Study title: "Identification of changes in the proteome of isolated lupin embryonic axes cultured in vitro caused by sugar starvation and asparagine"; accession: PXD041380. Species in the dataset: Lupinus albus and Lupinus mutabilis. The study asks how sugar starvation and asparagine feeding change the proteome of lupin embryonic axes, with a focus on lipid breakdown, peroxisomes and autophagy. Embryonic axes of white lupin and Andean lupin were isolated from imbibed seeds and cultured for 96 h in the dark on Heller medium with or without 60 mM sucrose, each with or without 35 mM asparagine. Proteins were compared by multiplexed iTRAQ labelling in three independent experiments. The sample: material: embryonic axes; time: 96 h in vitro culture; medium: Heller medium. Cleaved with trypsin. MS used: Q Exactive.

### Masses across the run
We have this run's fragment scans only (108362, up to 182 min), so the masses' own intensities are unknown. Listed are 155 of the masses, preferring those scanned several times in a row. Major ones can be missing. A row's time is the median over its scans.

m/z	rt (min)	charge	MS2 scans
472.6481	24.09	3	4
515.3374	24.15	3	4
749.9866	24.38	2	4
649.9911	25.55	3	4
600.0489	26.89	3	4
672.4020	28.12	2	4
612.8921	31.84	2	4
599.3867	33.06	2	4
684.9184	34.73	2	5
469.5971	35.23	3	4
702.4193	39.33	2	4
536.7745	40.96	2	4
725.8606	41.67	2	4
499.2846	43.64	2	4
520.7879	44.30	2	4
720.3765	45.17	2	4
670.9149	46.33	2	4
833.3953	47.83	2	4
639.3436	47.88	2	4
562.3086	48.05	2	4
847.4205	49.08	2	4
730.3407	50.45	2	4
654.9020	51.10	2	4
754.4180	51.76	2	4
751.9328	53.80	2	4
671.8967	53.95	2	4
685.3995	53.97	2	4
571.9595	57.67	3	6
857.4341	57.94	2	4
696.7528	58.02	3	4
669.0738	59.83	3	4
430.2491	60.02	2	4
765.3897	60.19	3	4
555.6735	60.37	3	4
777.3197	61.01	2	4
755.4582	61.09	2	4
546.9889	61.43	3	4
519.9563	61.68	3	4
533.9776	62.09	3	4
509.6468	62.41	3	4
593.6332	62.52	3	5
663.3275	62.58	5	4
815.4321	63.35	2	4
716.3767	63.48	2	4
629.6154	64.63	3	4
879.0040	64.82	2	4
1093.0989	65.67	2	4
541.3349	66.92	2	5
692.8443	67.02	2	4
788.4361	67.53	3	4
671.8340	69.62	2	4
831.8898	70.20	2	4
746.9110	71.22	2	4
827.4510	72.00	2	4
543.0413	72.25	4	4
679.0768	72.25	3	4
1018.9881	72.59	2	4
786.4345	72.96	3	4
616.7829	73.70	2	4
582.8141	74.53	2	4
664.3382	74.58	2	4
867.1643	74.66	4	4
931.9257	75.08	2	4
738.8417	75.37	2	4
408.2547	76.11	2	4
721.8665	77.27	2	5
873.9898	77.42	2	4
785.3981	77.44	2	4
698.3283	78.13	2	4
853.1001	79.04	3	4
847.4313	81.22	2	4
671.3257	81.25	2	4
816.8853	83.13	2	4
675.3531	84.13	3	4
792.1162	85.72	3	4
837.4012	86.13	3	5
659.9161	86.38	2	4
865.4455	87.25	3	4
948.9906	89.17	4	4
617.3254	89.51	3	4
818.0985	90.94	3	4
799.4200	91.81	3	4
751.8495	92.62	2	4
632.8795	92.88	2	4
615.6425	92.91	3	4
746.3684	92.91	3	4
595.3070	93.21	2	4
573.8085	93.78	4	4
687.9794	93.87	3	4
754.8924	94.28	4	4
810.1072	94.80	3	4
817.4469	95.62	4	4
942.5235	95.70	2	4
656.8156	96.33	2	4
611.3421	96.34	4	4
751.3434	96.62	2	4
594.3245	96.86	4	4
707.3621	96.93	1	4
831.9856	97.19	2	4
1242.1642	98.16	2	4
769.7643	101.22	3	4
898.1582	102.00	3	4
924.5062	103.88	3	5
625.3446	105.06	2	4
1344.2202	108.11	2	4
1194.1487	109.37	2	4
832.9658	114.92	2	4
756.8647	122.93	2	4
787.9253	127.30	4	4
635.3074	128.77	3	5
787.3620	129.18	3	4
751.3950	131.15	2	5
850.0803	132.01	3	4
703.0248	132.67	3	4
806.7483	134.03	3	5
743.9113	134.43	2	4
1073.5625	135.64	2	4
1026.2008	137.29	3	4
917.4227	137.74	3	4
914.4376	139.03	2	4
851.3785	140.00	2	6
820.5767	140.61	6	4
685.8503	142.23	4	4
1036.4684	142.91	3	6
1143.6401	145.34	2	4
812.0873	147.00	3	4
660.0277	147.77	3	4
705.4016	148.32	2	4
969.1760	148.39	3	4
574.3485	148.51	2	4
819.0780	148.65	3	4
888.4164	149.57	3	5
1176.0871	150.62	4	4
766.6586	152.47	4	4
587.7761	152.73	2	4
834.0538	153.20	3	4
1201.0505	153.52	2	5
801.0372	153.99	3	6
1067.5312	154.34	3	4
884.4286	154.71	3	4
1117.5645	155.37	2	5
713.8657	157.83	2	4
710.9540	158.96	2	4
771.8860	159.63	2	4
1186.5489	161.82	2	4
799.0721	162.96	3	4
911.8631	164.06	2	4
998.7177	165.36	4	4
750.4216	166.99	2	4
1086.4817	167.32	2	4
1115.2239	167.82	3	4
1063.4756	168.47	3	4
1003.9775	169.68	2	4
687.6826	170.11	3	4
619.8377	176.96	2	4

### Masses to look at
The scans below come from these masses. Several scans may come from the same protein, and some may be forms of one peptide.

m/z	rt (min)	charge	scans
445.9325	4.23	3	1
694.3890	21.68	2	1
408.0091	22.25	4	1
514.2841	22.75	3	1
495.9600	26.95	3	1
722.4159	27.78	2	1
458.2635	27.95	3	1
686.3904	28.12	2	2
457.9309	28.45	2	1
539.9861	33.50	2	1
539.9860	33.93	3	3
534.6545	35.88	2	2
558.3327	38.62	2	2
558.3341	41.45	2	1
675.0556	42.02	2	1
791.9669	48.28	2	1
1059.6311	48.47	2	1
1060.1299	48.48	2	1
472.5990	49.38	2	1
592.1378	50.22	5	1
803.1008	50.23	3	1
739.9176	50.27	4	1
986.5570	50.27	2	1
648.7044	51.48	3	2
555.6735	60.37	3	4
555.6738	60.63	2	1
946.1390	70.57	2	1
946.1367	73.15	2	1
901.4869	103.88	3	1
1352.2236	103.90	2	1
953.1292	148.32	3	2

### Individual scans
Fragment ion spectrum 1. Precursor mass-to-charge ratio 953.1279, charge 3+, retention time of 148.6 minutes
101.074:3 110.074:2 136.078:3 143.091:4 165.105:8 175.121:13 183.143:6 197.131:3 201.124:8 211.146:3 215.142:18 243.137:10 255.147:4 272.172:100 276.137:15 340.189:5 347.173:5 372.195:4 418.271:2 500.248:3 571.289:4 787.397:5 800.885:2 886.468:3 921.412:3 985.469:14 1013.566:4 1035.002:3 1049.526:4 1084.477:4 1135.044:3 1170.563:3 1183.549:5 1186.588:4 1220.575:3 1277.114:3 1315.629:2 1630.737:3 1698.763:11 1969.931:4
Call: EIFQAAEVPIEWEEHYVGTEIDPR (confidence 0.99)
From: Putative isocitrate dehydrogenase (NAD(+)) (Lalb_Chr02g0156071, A0A6A5N1X2, Lupinus albus)
Assignments:
Y immonium	136.078
y1	175.121
internal-PI	211.146
a2	215.142
b2	243.137
y2-NH3	255.147
y2	272.172
internal-FQ	276.137
internal-PIE	340.189
internal-FQA	347.173
b3-H2O	372.195
b4-H2O	500.248
b5-H2O	571.289
y7	787.397
y8	886.468
y16²⁺	985.469
y17²⁺	1035.002
y9	1049.526
y19²⁺	1135.044
y20²⁺	1170.563
y10	1186.588
y11	1315.629
y13	1630.737
y16	1969.931

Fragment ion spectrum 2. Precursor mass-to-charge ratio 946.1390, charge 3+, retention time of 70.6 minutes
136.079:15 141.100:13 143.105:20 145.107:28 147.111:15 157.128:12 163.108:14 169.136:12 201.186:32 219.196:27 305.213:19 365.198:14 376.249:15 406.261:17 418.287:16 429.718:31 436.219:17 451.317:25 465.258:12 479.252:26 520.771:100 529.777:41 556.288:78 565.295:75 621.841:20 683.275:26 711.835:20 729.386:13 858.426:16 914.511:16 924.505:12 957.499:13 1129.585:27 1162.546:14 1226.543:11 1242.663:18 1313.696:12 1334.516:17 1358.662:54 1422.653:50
Call: [iTRAQ8plex]-AHTDEVTAIATPVDNSDM[Oxidation]IVSSSR (confidence 0.99)
From: Guanine nucleotide-binding protein subunit beta-like protein (Lalb_Chr22g0353321, A0A6A4N7X1, Lupinus albus)
Assignments:
intact tag	305.213
b4²⁺	365.198
b1	376.249
b5²⁺	429.718
y4	436.219
b6²⁺	479.252
b7-H2O²⁺	520.771
b7²⁺	529.777
b8-H2O²⁺	556.288
b8²⁺	565.295
b9²⁺	621.841
y13²⁺	711.835
b4	729.386
b5	858.426
b6	957.499
b8	1129.585
y22²⁺	1162.546
y11	1226.543
b9	1242.663
b10	1313.696
y13-CH4SO	1358.662
y13	1422.653

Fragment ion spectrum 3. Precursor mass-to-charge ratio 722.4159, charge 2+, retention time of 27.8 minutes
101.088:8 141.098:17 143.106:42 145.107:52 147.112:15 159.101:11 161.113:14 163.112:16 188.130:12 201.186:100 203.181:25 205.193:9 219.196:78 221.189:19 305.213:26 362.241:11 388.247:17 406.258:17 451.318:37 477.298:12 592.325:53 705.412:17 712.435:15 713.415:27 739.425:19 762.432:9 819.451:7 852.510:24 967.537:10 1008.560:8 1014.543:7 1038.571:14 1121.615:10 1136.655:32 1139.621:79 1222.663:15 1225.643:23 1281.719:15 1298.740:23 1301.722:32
Call: [iTRAQ8plex]-TADLGGSSK[iTRAQ8plex] (confidence 0.99)
From: Putative isocitrate dehydrogenase (NAD(+)) (Lalb_Chr02g0156071, A0A6A5N1X2, Lupinus albus)
Assignments:
intact tag	305.213
b1	406.258
y1	451.318
b2	477.298
b3	592.325
b4	705.412
precursor-H2O²⁺	713.415
y5	739.425
b5	762.432
b6	819.451
y6	852.510
y7	967.537
y8	1038.571

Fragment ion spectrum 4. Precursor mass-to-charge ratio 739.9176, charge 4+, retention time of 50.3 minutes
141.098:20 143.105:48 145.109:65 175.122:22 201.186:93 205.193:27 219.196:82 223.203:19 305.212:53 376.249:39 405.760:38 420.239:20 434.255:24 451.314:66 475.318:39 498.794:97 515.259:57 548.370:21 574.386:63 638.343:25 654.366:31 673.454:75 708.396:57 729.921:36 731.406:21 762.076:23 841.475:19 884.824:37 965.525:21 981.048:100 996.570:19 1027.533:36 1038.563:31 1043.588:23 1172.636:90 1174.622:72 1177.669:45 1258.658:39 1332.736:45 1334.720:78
Call: [iTRAQ8plex]-AVVVHADPDDLGK[iTRAQ8plex]GGHELSK[iTRAQ8plex] (confidence 0.90)
From: Superoxide dismutase [Cu-Zn] (Lalb_Chr15g0076991, A0A6A4P5U3, Lupinus albus)
Assignments:
intact tag	305.212
b1	376.249
b5²⁺	405.760
y1	451.314
b2	475.318
b7²⁺	498.794
b3	574.386
y13³⁺	654.366
b4	673.454
y16³⁺	762.076
y13²⁺	981.048
b7	996.570
y14²⁺	1038.563

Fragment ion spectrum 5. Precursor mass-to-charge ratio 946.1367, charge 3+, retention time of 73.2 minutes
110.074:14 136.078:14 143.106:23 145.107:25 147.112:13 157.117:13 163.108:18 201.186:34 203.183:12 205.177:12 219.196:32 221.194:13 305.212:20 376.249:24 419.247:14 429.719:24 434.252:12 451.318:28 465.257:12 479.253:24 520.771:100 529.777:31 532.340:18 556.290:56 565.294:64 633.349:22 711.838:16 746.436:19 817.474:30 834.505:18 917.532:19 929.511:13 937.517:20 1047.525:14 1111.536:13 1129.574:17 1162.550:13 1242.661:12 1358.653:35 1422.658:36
The same precursor as scan 2, but 3 min later. Recurring here: scan 2's b6²⁺, b7²⁺, b8, b8²⁺, b9, y13, y13²⁺ and y22²⁺.
Call: [iTRAQ8plex]-AHTDEVTAIATPVDNSDM[Oxidation]IVSSSR (confidence 0.90)
From: Guanine nucleotide-binding protein subunit beta-like protein (Lalb_Chr22g0353321, A0A6A4N7X1, Lupinus albus)
Assignments:
H immonium	110.074
intact tag	305.212
b1	376.249
b5²⁺	429.719
b6²⁺	479.253
b7-H2O²⁺	520.771
b7²⁺	529.777
b8-H2O²⁺	556.290
b8²⁺	565.294
y13²⁺	711.838
b8	1129.574
y22²⁺	1162.550
b9	1242.661
y13-CH4SO	1358.653
y13	1422.658

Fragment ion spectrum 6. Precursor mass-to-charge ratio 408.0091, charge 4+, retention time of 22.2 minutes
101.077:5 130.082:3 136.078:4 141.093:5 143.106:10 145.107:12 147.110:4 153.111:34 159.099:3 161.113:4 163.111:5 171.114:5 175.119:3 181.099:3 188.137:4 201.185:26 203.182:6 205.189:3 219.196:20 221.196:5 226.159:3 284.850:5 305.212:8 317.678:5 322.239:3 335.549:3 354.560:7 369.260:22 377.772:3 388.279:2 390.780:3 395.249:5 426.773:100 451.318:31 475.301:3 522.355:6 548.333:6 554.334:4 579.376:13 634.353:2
Call: [iTRAQ8plex]-K[iTRAQ8plex]DPTGAK[iTRAQ8plex] (confidence 0.99)
From: Elongation factor 1-alpha (Lalb_Chr14g0362911, A0A6A5LEF4, Lupinus albus)
Assignments:
y1²⁺	226.159
intact tag	305.212
b1²⁺	369.260
b2²⁺	426.773
y1	451.318
b3²⁺	475.301
y2	522.355
b5²⁺	554.334
y3	579.376

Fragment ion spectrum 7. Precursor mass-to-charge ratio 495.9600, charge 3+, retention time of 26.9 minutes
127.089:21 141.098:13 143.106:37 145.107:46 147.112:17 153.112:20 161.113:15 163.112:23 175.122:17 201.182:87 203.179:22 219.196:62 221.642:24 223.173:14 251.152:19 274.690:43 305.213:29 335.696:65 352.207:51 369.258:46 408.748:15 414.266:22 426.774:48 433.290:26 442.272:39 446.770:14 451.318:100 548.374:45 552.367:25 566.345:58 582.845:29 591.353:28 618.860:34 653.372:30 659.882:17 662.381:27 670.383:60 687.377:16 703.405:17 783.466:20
Call: [iTRAQ8plex]-HLDLHDK[iTRAQ8plex] (confidence 0.99)
From: Putative isocitrate dehydrogenase (NAD(+)) (Lalb_Chr02g0156071, A0A6A5N1X2, Lupinus albus)
Assignments:
b1²⁺	221.642
intact tag	305.213
b3²⁺	335.696
y3²⁺	352.207
y4²⁺	408.748
b1	442.272
y1	451.318
y2	566.345
b3	670.383
y3	703.405
b4	783.466

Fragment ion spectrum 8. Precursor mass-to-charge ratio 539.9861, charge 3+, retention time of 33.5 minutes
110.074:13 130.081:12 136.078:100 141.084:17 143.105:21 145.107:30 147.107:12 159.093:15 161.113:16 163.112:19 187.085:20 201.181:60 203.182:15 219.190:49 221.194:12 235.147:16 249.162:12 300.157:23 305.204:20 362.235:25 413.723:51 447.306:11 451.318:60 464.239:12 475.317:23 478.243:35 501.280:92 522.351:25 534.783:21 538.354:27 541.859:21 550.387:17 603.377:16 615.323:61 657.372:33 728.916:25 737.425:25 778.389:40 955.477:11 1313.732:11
Call: [iTRAQ8plex]-SRYDEIVK[iTRAQ8plex] (confidence 0.99)
From: a variant or close relative of Elongation factor 1-alpha (Lalb_Chr14g0362911, A0A6A5LEF4, Lupinus albus)
Assignments:
Y immonium	136.078
b4²⁺	413.723
y1	451.318
b5²⁺	478.243
b6²⁺	534.783
y2	550.387
b5	955.477

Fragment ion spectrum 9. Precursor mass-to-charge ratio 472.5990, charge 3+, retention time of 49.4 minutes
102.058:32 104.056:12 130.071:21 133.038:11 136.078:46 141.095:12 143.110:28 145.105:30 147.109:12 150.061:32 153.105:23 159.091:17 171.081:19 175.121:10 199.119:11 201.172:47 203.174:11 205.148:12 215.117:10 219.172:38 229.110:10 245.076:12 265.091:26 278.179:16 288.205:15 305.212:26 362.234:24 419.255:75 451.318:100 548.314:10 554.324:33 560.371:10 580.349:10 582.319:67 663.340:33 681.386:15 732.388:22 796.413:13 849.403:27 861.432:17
Call: [iTRAQ8plex]-IHESLDELR (confidence 0.90)
From: Probable 6-phosphogluconolactonase (Lalb_Chr04g0255581, A0A6A4QPV1, Lupinus albus)
Assignments:
y1	175.121
b2²⁺	278.179
y2	288.205
intact tag	305.212
y6	732.388
y7	861.432

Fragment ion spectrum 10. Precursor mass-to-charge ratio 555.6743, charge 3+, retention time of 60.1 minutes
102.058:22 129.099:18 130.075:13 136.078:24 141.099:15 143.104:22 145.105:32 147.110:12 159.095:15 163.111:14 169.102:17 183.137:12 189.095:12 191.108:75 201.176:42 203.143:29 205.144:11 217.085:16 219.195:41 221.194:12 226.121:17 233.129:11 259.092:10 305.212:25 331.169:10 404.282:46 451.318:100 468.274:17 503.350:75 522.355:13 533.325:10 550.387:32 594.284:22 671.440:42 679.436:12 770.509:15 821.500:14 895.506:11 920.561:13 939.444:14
Call: [iTRAQ8plex]-VVPAVSEEVK[iTRAQ8plex] (confidence 0.99)
From: Putative ribosomal protein S1 (Lalb_Chr08g0231531, A0A6A5MDZ8, Lupinus albus)
Assignments:
intact tag	305.212
b1	404.282
y1	451.318
b2	503.350
y2	550.387
b4	671.440
y3	679.436
b5	770.509
y5	895.506

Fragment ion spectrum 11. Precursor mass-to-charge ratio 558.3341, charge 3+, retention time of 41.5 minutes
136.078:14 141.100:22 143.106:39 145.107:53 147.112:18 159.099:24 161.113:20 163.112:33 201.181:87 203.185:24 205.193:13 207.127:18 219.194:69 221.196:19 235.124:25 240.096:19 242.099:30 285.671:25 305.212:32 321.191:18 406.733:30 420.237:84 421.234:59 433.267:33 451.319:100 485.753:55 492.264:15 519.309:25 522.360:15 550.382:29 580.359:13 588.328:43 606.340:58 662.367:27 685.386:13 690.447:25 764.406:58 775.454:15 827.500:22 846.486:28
Call: [iTRAQ8plex]-ELDIAHPAAK[iTRAQ8plex] (confidence 0.99)
From: T-complex protein 1 subunit gamma (Lalb_Chr24g0398691, A0A6A4NHR0, Lupinus albus)
Assignments:
intact tag	305.212
y1	451.319
y2	522.360
b3	662.367
y4	690.447
b4	775.454
y5	827.500
b5	846.486

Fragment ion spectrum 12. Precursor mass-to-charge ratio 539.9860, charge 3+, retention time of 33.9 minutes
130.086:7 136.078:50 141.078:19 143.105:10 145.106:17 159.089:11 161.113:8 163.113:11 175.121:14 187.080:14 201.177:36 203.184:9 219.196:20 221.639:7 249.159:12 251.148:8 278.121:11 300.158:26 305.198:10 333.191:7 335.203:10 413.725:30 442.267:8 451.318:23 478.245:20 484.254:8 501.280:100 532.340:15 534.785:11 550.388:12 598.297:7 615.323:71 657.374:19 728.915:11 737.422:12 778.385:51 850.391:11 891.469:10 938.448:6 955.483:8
Same precursor as scan 8 and at about the same time. Shared peaks include that scan's b4²⁺, b5, b5²⁺, b6²⁺, y1 and y2.
Call: [iTRAQ8plex]-SRYDEIVK[iTRAQ8plex] (confidence 0.98)
From: a variant or close relative of Elongation factor 1-alpha (Lalb_Chr14g0362911, A0A6A5LEF4, Lupinus albus)
Assignments:
Y immonium	136.078
b4²⁺	413.725
y1	451.318
b5²⁺	478.245
b6²⁺	534.785
y2	550.388
b5-NH3	938.448
b5	955.483

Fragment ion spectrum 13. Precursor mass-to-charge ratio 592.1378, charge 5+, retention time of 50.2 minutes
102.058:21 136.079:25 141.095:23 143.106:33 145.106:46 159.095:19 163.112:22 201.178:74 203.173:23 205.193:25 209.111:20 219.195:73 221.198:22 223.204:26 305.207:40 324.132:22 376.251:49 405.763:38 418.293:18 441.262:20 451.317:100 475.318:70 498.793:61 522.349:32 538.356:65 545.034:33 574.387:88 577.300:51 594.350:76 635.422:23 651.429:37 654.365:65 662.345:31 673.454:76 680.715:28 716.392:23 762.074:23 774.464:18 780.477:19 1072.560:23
Same neutral mass as scan 4, in a different charge state and at about the same time. Shared peaks include scan 4's b2, b3, b4, b5²⁺, b7²⁺, y1, y13³⁺ and y16³⁺.
Call: [iTRAQ8plex]-AVVVHADPDDLGK[iTRAQ8plex]GGHELSK[iTRAQ8plex] (confidence 0.99)
From: Superoxide dismutase [Cu-Zn] (Lalb_Chr15g0076991, A0A6A4P5U3, Lupinus albus)
Assignments:
internal-HAD	324.132
b1	376.251
b5²⁺	405.763
y1	451.317
b2	475.318
b7²⁺	498.793
y2	538.356
b3	574.387
y3	651.429
y13³⁺	654.365
b10²⁺	662.345
b4	673.454
b15³⁺	680.715
y15³⁺	716.392
y16³⁺	762.074
y4	780.477

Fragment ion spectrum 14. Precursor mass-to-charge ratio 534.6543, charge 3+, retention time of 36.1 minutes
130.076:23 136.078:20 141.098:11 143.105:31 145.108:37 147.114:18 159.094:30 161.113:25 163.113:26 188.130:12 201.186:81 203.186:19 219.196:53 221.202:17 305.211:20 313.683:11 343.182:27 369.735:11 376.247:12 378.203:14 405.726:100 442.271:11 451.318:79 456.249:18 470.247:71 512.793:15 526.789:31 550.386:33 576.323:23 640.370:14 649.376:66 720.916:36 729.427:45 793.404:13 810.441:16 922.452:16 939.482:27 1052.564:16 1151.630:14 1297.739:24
Call: [iTRAQ8plex]-ARYDEIVK[iTRAQ8plex] (confidence 0.98)
From: Elongation factor 1-alpha (Lalb_Chr14g0362911, A0A6A5LEF4, Lupinus albus)
Assignments:
Y immonium	136.078
intact tag	305.211
b1	376.247
b4²⁺	405.726
y1	451.318
b5²⁺	470.247
b6²⁺	526.789
y2	550.386
b7²⁺	576.323
b4-NH3	793.404
b4	810.441
b5-NH3	922.452
b5	939.482
b6	1052.564
b7	1151.630

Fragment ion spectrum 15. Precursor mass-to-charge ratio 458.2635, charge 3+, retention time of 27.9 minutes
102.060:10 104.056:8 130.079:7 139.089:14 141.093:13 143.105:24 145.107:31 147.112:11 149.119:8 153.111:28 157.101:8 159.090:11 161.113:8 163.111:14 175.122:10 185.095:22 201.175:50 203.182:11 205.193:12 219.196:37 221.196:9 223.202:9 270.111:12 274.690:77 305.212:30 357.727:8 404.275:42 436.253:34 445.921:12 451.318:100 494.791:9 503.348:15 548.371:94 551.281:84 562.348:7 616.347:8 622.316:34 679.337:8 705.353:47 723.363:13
Call: [iTRAQ8plex]-MDATTPK[iTRAQ8plex] isolated at M+1 (confidence 0.99)
From: Elongation factor 1-alpha (Lalb_Chr14g0362911, A0A6A5LEF4, Lupinus albus)
Assignments:
y2²⁺	274.690
intact tag	305.212
b1	436.253
y1	451.318
y2	548.371
b2	551.281
b3	622.316
b4-H2O	705.353
b4	723.363

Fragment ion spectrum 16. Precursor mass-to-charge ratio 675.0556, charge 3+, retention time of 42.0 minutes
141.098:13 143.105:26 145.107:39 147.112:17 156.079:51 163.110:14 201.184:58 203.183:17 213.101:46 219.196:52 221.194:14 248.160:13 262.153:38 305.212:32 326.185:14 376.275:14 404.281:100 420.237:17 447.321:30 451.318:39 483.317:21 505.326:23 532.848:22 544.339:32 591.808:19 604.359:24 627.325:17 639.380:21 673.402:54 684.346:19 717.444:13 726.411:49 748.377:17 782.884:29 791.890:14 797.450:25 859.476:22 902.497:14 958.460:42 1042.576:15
Call: [iTRAQ8plex]-VEK[iTRAQ8plex]VPGGQLEDSR isolated at M+1 (confidence 0.45)
From: T-complex protein 1 subunit gamma (Lalb_Chr24g0398691, A0A6A4NHR0, Lupinus albus), if the peptide is right
Assignments:
y2	262.153
intact tag	305.212
b1	404.281
b3²⁺	483.317
a2	505.326
b4²⁺	532.848
y9	958.460

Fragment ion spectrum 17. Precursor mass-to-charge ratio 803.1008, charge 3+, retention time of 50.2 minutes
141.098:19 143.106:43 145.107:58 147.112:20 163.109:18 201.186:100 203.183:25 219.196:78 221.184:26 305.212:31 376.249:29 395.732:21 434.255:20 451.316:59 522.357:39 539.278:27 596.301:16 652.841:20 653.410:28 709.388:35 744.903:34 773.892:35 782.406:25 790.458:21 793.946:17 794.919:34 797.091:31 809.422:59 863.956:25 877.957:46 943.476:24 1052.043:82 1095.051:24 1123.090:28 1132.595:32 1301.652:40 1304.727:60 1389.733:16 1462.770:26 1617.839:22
Call: [iTRAQ8plex]-AVSERDDNLLAEHMAK[iTRAQ8plex] (confidence 0.99)
From: Putative ribosomal protein S1 (Lalb_Chr08g0231531, A0A6A5MDZ8, Lupinus albus)
Assignments:
intact tag	305.212
b1	376.249
y4²⁺	395.732
y1	451.316
y2	522.357
b7²⁺	539.278
b8²⁺	596.301
b9²⁺	652.841
b10²⁺	709.388
b11²⁺	744.903
y4	790.458
precursor-H2O³⁺	797.091
b12²⁺	809.422
b13²⁺	877.957
b14²⁺	943.476
b12	1617.839

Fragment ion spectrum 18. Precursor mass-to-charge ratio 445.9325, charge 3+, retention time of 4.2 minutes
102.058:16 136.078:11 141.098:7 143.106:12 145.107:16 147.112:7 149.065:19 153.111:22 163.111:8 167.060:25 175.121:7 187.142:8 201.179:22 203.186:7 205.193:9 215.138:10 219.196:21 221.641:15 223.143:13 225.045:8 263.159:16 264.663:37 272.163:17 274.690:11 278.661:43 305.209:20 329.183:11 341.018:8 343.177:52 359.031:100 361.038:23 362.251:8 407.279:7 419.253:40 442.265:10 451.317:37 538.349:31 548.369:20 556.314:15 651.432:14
Relative to scan 13, this peptide measures about 1620.88 Da lighter. Recurring here: that scan's y1, y2 and y3.
Call: [iTRAQ8plex]-GGHELSK[iTRAQ8plex] (confidence 0.99)
From: Superoxide dismutase [Cu-Zn] (Lalb_Chr15g0076991, A0A6A4P5U3, Lupinus albus)
Assignments:
b3²⁺	278.661
intact tag	305.209
b4²⁺	343.177
b2	419.253
y1	451.317
y2	538.349
b3	556.314
y3	651.432

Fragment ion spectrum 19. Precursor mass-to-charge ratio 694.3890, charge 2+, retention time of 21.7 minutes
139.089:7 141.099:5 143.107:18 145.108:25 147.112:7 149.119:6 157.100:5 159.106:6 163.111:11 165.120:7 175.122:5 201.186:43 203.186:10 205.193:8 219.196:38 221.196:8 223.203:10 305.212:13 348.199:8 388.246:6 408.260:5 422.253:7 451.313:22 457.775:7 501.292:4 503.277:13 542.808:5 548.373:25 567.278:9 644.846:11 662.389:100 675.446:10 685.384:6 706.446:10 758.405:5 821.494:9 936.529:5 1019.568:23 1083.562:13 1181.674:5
Call: [iTRAQ8plex]-M[Oxidation]DATTPK[iTRAQ8plex] (confidence 0.90)
From: Elongation factor 1-alpha (Lalb_Chr14g0362911, A0A6A5LEF4, Lupinus albus)
Assignments:
intact tag	305.212
y1	451.313
b2-CH4SO	503.277
y2	548.373
b2	567.278
precursor-CH4SO²⁺	662.389
precursor-H2O²⁺	685.384
y5	821.494
y6	936.529

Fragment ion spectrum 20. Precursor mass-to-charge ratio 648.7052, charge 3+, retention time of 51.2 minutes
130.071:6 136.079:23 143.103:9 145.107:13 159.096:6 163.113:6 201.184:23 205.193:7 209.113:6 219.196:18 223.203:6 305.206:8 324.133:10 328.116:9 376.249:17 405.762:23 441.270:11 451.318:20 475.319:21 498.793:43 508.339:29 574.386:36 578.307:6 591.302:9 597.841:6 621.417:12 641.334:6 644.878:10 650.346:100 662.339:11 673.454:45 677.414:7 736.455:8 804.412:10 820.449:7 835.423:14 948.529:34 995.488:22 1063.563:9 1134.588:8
Compared with scan 4, this peptide measures about 1012.55 Da lighter. Recurring here: scan 4's b1, b2, b3, b4, b5²⁺, b7²⁺ and y1.
Call: [iTRAQ8plex]-AVVVHADPDDLGK[iTRAQ8plex] (confidence 0.99)
From: Superoxide dismutase [Cu-Zn] (Lalb_Chr15g0076991, A0A6A4P5U3, Lupinus albus)
Assignments:
internal-HAD	324.133
internal-DPD	328.116
b1	376.249
b5²⁺	405.762
b6²⁺	441.270
y1	451.318
b2	475.319
b7²⁺	498.793
y2	508.339
b3	574.386
y3	621.417
b10²⁺	662.339
b4	673.454
y4	736.455
y6	948.529
y7	1063.563
y8	1134.588

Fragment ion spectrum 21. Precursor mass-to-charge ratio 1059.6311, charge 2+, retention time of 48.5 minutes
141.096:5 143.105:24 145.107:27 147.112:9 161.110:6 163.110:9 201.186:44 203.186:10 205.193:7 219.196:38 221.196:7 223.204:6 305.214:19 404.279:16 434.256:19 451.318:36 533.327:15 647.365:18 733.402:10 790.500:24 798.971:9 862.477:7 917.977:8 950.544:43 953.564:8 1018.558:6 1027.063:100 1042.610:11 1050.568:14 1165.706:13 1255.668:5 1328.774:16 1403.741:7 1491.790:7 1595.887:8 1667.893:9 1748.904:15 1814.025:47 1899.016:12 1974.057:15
Call: [iTRAQ8plex]-EVAEK[iTRAQ8plex]YPEIK[iTRAQ8plex] (confidence 0.99)
From: a variant or close relative of Putative isocitrate dehydrogenase (NAD(+)) (Lalb_Chr02g0156071, A0A6A5N1X2, Lupinus albus)
Assignments:
intact tag	305.214
b1	434.256
y1	451.318
b2	533.327
b4	733.402
y4	790.500
y5	953.564
b5	1165.706
b6	1328.774

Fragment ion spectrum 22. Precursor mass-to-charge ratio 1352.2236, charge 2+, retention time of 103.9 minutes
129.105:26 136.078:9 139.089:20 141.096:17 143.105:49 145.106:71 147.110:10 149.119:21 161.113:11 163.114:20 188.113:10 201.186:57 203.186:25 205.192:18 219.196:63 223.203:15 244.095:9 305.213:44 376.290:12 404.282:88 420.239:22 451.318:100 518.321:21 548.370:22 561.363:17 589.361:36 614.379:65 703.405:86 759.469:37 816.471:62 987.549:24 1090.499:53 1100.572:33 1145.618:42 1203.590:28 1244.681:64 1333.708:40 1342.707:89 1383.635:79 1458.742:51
Call: [iTRAQ8plex]-VNANIGNSAVASSIEEEVYK[iTRAQ8plex] isolated at M+1 (confidence 0.99)
From: Putative phosphomethylpyrimidine synthase (Lalb_Chr17g0345001, A0A6A4NUQ2, Lupinus albus)
Assignments:
Y immonium	136.078
intact tag	305.213
a1	376.290
b1	404.282
y1	451.318
b2	518.321
a3	561.363
b3	589.361
y2	614.379
b4	703.405
b7	987.549
y6	1100.572
b9	1145.618
b10	1244.681
precursor-H2O²⁺	1342.707
y10	1458.742

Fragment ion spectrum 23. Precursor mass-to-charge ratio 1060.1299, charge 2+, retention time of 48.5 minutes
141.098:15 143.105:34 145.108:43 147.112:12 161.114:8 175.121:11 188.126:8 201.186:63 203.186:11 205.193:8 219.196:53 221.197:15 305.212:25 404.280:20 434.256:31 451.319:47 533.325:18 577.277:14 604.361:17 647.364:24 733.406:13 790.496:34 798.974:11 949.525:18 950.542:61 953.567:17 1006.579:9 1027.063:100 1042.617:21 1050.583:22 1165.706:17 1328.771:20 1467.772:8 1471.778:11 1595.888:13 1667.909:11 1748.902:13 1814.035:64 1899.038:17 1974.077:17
Call: [iTRAQ8plex]-EVAEK[iTRAQ8plex]YPEIK[iTRAQ8plex] isolated at M+1 (confidence 0.99)
From: a variant or close relative of Putative isocitrate dehydrogenase (NAD(+)) (Lalb_Chr02g0156071, A0A6A5N1X2, Lupinus albus)
Assignments:
intact tag	305.212
b1	434.256
y1	451.319
b2	533.325
b3	604.361
b4	733.406
y4	790.496
y5	953.567
b5	1165.706
b6	1328.771

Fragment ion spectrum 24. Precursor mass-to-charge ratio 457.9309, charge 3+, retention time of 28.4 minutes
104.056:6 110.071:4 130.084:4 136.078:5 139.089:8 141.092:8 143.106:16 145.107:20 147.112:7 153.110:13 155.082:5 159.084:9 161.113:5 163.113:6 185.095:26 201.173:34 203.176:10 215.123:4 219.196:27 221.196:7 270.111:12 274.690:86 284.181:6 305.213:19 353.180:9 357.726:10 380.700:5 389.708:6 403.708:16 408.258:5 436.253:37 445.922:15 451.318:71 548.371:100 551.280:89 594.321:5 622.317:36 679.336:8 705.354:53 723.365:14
Against scan 19, this peptide measures about 15.99 Da lighter. The peaks in common include scan 19's y1 and y2. Shifted by that mass: scan 19's b2 to 551.280.
Call: [iTRAQ8plex]-MDATTPK[iTRAQ8plex] (confidence 0.99)
From: Elongation factor 1-alpha (Lalb_Chr14g0362911, A0A6A5LEF4, Lupinus albus)
Assignments:
y2²⁺	274.690
intact tag	305.213
a1	408.258
b1	436.253
y1	451.318
y2	548.371
b2	551.280
a3	594.321
b3	622.317
b4-H2O	705.354
b4	723.365

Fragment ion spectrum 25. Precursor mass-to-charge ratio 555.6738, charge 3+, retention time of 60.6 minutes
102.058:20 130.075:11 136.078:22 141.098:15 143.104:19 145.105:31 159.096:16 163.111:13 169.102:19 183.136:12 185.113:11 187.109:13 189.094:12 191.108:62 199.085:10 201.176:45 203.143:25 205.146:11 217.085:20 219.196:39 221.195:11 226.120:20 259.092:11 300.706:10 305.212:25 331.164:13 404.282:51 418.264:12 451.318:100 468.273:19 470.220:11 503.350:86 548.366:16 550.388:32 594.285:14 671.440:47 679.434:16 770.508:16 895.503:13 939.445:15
Same precursor as scan 10. The peaks in common include that scan's b1, b2, b4, b5, y1, y2, y3 and y5.
Call: [iTRAQ8plex]-VVPAVSEEVK[iTRAQ8plex] (confidence 0.99)
From: Putative ribosomal protein S1 (Lalb_Chr08g0231531, A0A6A5MDZ8, Lupinus albus)
Assignments:
intact tag	305.212
b1	404.282
y1	451.318
b2	503.350
y2	550.388
b4	671.440
y3	679.434
b5	770.508
y5	895.503

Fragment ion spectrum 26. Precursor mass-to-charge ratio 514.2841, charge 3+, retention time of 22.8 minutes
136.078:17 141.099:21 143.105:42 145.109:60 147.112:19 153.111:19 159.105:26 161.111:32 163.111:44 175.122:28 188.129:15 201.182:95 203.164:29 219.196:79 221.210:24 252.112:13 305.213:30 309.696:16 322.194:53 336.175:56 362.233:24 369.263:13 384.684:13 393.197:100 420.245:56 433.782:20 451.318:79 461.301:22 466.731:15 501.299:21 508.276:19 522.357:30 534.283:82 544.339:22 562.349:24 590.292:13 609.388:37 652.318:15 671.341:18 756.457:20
Call: [iTRAQ8plex]-DNHNFSAK[iTRAQ8plex] (confidence 0.99)
From: threonine synthase (Lalb_Chr12g0199971, A0A6A4PLP2, Lupinus albus)
Assignments:
intact tag	305.213
b3²⁺	336.175
b4-NH3²⁺	384.684
b4²⁺	393.197
b1	420.245
y1	451.318
b5²⁺	466.731
precursor-H2O³⁺	508.276
y2	522.357
b2	534.283
y3	609.388
b3	671.341
y4	756.457

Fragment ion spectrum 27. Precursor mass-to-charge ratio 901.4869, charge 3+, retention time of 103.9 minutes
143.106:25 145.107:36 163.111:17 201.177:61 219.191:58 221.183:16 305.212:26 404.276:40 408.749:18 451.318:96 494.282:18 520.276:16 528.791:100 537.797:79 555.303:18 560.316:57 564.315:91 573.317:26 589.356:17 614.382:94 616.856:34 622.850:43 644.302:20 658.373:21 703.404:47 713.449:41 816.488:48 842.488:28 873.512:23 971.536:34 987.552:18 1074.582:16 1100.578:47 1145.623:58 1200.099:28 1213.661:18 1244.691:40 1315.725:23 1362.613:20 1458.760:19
Call: [iTRAQ8plex]-VNANIGNSAVASSIEEEVYK[iTRAQ8plex] (confidence 0.99)
From: Putative phosphomethylpyrimidine synthase (Lalb_Chr17g0345001, A0A6A4NUQ2, Lupinus albus)
Assignments:
intact tag	305.212
b1	404.276
y1	451.318
b3	589.356
y2	614.382
b4	703.404
y3	713.449
b5	816.488
y4	842.488
b6	873.512
y5	971.536
b7	987.552
b8	1074.582
y6	1100.578
b9	1145.623
y7	1213.661
b10	1244.691
b11	1315.725
y10	1458.760

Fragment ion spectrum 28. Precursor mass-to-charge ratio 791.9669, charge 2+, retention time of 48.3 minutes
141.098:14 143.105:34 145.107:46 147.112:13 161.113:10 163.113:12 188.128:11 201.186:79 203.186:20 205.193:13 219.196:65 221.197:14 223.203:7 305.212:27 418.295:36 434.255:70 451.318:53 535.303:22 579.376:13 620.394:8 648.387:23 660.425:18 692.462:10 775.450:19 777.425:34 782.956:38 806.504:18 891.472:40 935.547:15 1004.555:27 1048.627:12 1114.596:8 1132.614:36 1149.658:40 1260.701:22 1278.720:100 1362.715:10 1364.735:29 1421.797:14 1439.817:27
Call: [iTRAQ8plex]-ETAIGDLQK[iTRAQ8plex] (confidence 0.40); or [iTRAQ8plex]-ETIAGDLQK[iTRAQ8plex] (confidence 0.30)
From: Autophagy-related protein 16 domain-containing protein (LLUT_LOCUS26377, A0AAV1XWD8, Lupinus luteus), if the peptide is right
Assignments, taking the likeliest candidate:
intact tag	305.212
b1	434.255
y1	451.318
b2	535.303
y2	579.376
y3	692.462
precursor-H2O²⁺	782.956
b6	891.472
b7	1004.555
y7	1048.627
b8-H2O	1114.596
b8	1132.614

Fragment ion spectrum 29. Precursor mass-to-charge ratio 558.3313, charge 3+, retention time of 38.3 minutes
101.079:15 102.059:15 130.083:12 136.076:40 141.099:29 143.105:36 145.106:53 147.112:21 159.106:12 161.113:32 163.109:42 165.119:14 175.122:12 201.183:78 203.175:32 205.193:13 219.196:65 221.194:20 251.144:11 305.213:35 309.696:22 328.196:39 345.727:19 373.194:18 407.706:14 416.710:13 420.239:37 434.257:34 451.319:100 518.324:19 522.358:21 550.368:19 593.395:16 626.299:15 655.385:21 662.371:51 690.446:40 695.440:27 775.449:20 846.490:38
Same precursor as scan 11, but 3 min earlier. Recurring here: scan 11's b3, b4, b5, y1, y2 and y4.
Call: [iTRAQ8plex]-ELDIAHPAAK[iTRAQ8plex] (confidence 0.99)
From: T-complex protein 1 subunit gamma (Lalb_Chr24g0398691, A0A6A4NHR0, Lupinus albus)
Assignments:
intact tag	305.213
y4²⁺	345.727
b1	434.257
y1	451.319
y2	522.358
y3	593.395
b3	662.371
y4	690.446
b4	775.449
b5	846.490

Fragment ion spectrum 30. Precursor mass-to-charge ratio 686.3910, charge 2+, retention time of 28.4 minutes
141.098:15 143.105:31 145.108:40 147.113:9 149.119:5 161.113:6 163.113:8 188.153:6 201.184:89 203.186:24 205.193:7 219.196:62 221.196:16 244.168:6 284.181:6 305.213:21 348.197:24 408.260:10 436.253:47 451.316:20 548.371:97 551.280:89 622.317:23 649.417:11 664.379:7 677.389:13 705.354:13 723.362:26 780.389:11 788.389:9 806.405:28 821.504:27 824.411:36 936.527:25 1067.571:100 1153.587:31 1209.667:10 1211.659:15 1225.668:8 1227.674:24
Same neutral mass as scan 24, at another charge and at about the same time. Shared peaks include scan 24's b1, b2, b3, b4, y1 and y2.
Call: [iTRAQ8plex]-MDATTPK[iTRAQ8plex] (confidence 0.99)
From: Elongation factor 1-alpha (Lalb_Chr14g0362911, A0A6A5LEF4, Lupinus albus)
Assignments:
intact tag	305.213
a1	408.260
b1	436.253
y1	451.316
y2	548.371
b2	551.280
b3	622.317
y3	649.417
precursor-H2O²⁺	677.389
b4-H2O	705.354
b4	723.362
b5-H2O	806.405
y5	821.504
b5	824.411
y6	936.527

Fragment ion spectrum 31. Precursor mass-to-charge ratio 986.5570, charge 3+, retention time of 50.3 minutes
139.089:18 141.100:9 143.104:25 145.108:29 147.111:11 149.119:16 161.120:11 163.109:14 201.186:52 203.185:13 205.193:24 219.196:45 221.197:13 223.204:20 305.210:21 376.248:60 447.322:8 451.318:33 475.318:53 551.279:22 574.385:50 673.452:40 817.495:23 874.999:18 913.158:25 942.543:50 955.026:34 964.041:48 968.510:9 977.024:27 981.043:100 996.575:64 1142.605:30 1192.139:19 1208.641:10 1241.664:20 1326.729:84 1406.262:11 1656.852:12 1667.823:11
Call: [iTRAQ8plex]-AVVVHADPDDLGK[iTRAQ8plex]GGHELSK[iTRAQ8plex] isolated at M+1 (confidence 0.90)
From: Superoxide dismutase [Cu-Zn] (Lalb_Chr15g0076991, A0A6A4P5U3, Lupinus albus)
Assignments:
intact tag	305.210
b1	376.248
a2	447.322
y1	451.318
b2	475.318
b3	574.385
b4	673.452
y10²⁺	817.495
y11²⁺	874.999
b13-NH3²⁺	955.026
y13²⁺	981.043
b7	996.575
y16²⁺	1142.605
y17²⁺	1192.139
b9	1208.641
y18²⁺	1241.664

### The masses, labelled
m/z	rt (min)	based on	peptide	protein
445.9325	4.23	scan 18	[iTRAQ8plex]-GGHELSK[iTRAQ8plex]	Superoxide dismutase [Cu-Zn] (A0A6A4P5U3)
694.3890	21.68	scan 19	[iTRAQ8plex]-M[Oxidation]DATTPK[iTRAQ8plex]	Elongation factor 1-alpha (A0A6A5LEF4)
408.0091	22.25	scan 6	[iTRAQ8plex]-K[iTRAQ8plex]DPTGAK[iTRAQ8plex]	Elongation factor 1-alpha (A0A6A5LEF4)
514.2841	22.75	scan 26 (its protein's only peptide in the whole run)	[iTRAQ8plex]-DNHNFSAK[iTRAQ8plex]	threonine synthase (A0A6A4PLP2) (rests on one peptide)
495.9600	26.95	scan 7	[iTRAQ8plex]-HLDLHDK[iTRAQ8plex]	Putative isocitrate dehydrogenase (NAD(+)) (A0A6A5N1X2)
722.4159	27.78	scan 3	[iTRAQ8plex]-TADLGGSSK[iTRAQ8plex]	Putative isocitrate dehydrogenase (NAD(+)) (A0A6A5N1X2)
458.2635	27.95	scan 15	[iTRAQ8plex]-MDATTPK[iTRAQ8plex] isolated at M+1	Elongation factor 1-alpha (A0A6A5LEF4)
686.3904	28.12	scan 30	[iTRAQ8plex]-MDATTPK[iTRAQ8plex]	Elongation factor 1-alpha (A0A6A5LEF4)
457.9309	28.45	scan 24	[iTRAQ8plex]-MDATTPK[iTRAQ8plex]	Elongation factor 1-alpha (A0A6A5LEF4)
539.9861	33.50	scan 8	[iTRAQ8plex]-SRYDEIVK[iTRAQ8plex]	a variant or close relative of Elongation factor 1-alpha (A0A6A5LEF4)
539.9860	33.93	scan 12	[iTRAQ8plex]-SRYDEIVK[iTRAQ8plex]	a variant or close relative of Elongation factor 1-alpha (A0A6A5LEF4)
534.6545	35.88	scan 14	[iTRAQ8plex]-ARYDEIVK[iTRAQ8plex]	Elongation factor 1-alpha (A0A6A5LEF4)
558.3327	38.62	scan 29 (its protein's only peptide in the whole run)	[iTRAQ8plex]-ELDIAHPAAK[iTRAQ8plex]	T-complex protein 1 subunit gamma (A0A6A4NHR0) (rests on one peptide)
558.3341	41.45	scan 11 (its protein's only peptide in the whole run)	[iTRAQ8plex]-ELDIAHPAAK[iTRAQ8plex]	T-complex protein 1 subunit gamma (A0A6A4NHR0) (rests on one peptide)
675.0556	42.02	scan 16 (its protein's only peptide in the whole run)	[iTRAQ8plex]-VEK[iTRAQ8plex]VPGGQLEDSR isolated at M+1 (only a guess)	T-complex protein 1 subunit gamma (A0A6A4NHR0), if the peptide is right (rests on one peptide)
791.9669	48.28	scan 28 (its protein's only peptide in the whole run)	[iTRAQ8plex]-ETAIGDLQK[iTRAQ8plex] (only a guess)	Autophagy-related protein 16 domain-containing protein (A0AAV1XWD8), if the peptide is right (rests on one peptide)
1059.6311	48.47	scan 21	[iTRAQ8plex]-EVAEK[iTRAQ8plex]YPEIK[iTRAQ8plex]	a variant or close relative of Putative isocitrate dehydrogenase (NAD(+)) (A0A6A5N1X2)
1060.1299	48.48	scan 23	[iTRAQ8plex]-EVAEK[iTRAQ8plex]YPEIK[iTRAQ8plex] isolated at M+1	a variant or close relative of Putative isocitrate dehydrogenase (NAD(+)) (A0A6A5N1X2)
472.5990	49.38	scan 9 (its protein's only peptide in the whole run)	[iTRAQ8plex]-IHESLDELR	Probable 6-phosphogluconolactonase (A0A6A4QPV1) (rests on one peptide)
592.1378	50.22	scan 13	[iTRAQ8plex]-AVVVHADPDDLGK[iTRAQ8plex]GGHELSK[iTRAQ8plex]	Superoxide dismutase [Cu-Zn] (A0A6A4P5U3)
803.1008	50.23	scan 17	[iTRAQ8plex]-AVSERDDNLLAEHMAK[iTRAQ8plex]	Putative ribosomal protein S1 (A0A6A5MDZ8)
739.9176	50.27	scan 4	[iTRAQ8plex]-AVVVHADPDDLGK[iTRAQ8plex]GGHELSK[iTRAQ8plex]	Superoxide dismutase [Cu-Zn] (A0A6A4P5U3)
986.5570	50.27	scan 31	[iTRAQ8plex]-AVVVHADPDDLGK[iTRAQ8plex]GGHELSK[iTRAQ8plex] isolated at M+1	Superoxide dismutase [Cu-Zn] (A0A6A4P5U3)
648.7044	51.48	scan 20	[iTRAQ8plex]-AVVVHADPDDLGK[iTRAQ8plex]	Superoxide dismutase [Cu-Zn] (A0A6A4P5U3)
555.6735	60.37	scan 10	[iTRAQ8plex]-VVPAVSEEVK[iTRAQ8plex]	Putative ribosomal protein S1 (A0A6A5MDZ8)
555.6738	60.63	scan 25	[iTRAQ8plex]-VVPAVSEEVK[iTRAQ8plex]	Putative ribosomal protein S1 (A0A6A5MDZ8)
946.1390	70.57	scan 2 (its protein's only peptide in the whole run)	[iTRAQ8plex]-AHTDEVTAIATPVDNSDM[Oxidation]IVSSSR	Guanine nucleotide-binding protein subunit beta-like protein (A0A6A4N7X1) (rests on one peptide)
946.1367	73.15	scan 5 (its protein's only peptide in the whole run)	[iTRAQ8plex]-AHTDEVTAIATPVDNSDM[Oxidation]IVSSSR	Guanine nucleotide-binding protein subunit beta-like protein (A0A6A4N7X1) (rests on one peptide)
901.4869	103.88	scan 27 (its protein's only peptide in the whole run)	[iTRAQ8plex]-VNANIGNSAVASSIEEEVYK[iTRAQ8plex]	Putative phosphomethylpyrimidine synthase (A0A6A4NUQ2) (rests on one peptide)
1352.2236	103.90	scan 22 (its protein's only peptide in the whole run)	[iTRAQ8plex]-VNANIGNSAVASSIEEEVYK[iTRAQ8plex] isolated at M+1	Putative phosphomethylpyrimidine synthase (A0A6A4NUQ2) (rests on one peptide)
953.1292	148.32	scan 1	EIFQAAEVPIEWEEHYVGTEIDPR	Putative isocitrate dehydrogenase (NAD(+)) (A0A6A5N1X2)

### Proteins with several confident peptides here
- Scans 1, 3, 7, 21 and 23: 4 peptides of Putative isocitrate dehydrogenase (NAD(+)) (Lalb_Chr02g0156071, A0A6A5N1X2, Lupinus albus) or of its close relatives.
- Scans 4, 13, 18, 20 and 31: 3 peptides of Superoxide dismutase [Cu-Zn] (Lalb_Chr15g0076991, A0A6A4P5U3, Lupinus albus). These scans cover residues 115-134 of its 173 residues.
- Scans 6, 8, 12, 14, 15, 19, 24 and 30: 4 peptides of Elongation factor 1-alpha (Lalb_Chr14g0362911, A0A6A5LEF4, Lupinus albus) or of its close relatives.
- Scans 10, 17 and 25: 2 peptides of Putative ribosomal protein S1 (Lalb_Chr08g0231531, A0A6A5MDZ8, Lupinus albus). These scans cover residues 177-186 and 290-305 of its 340 residues.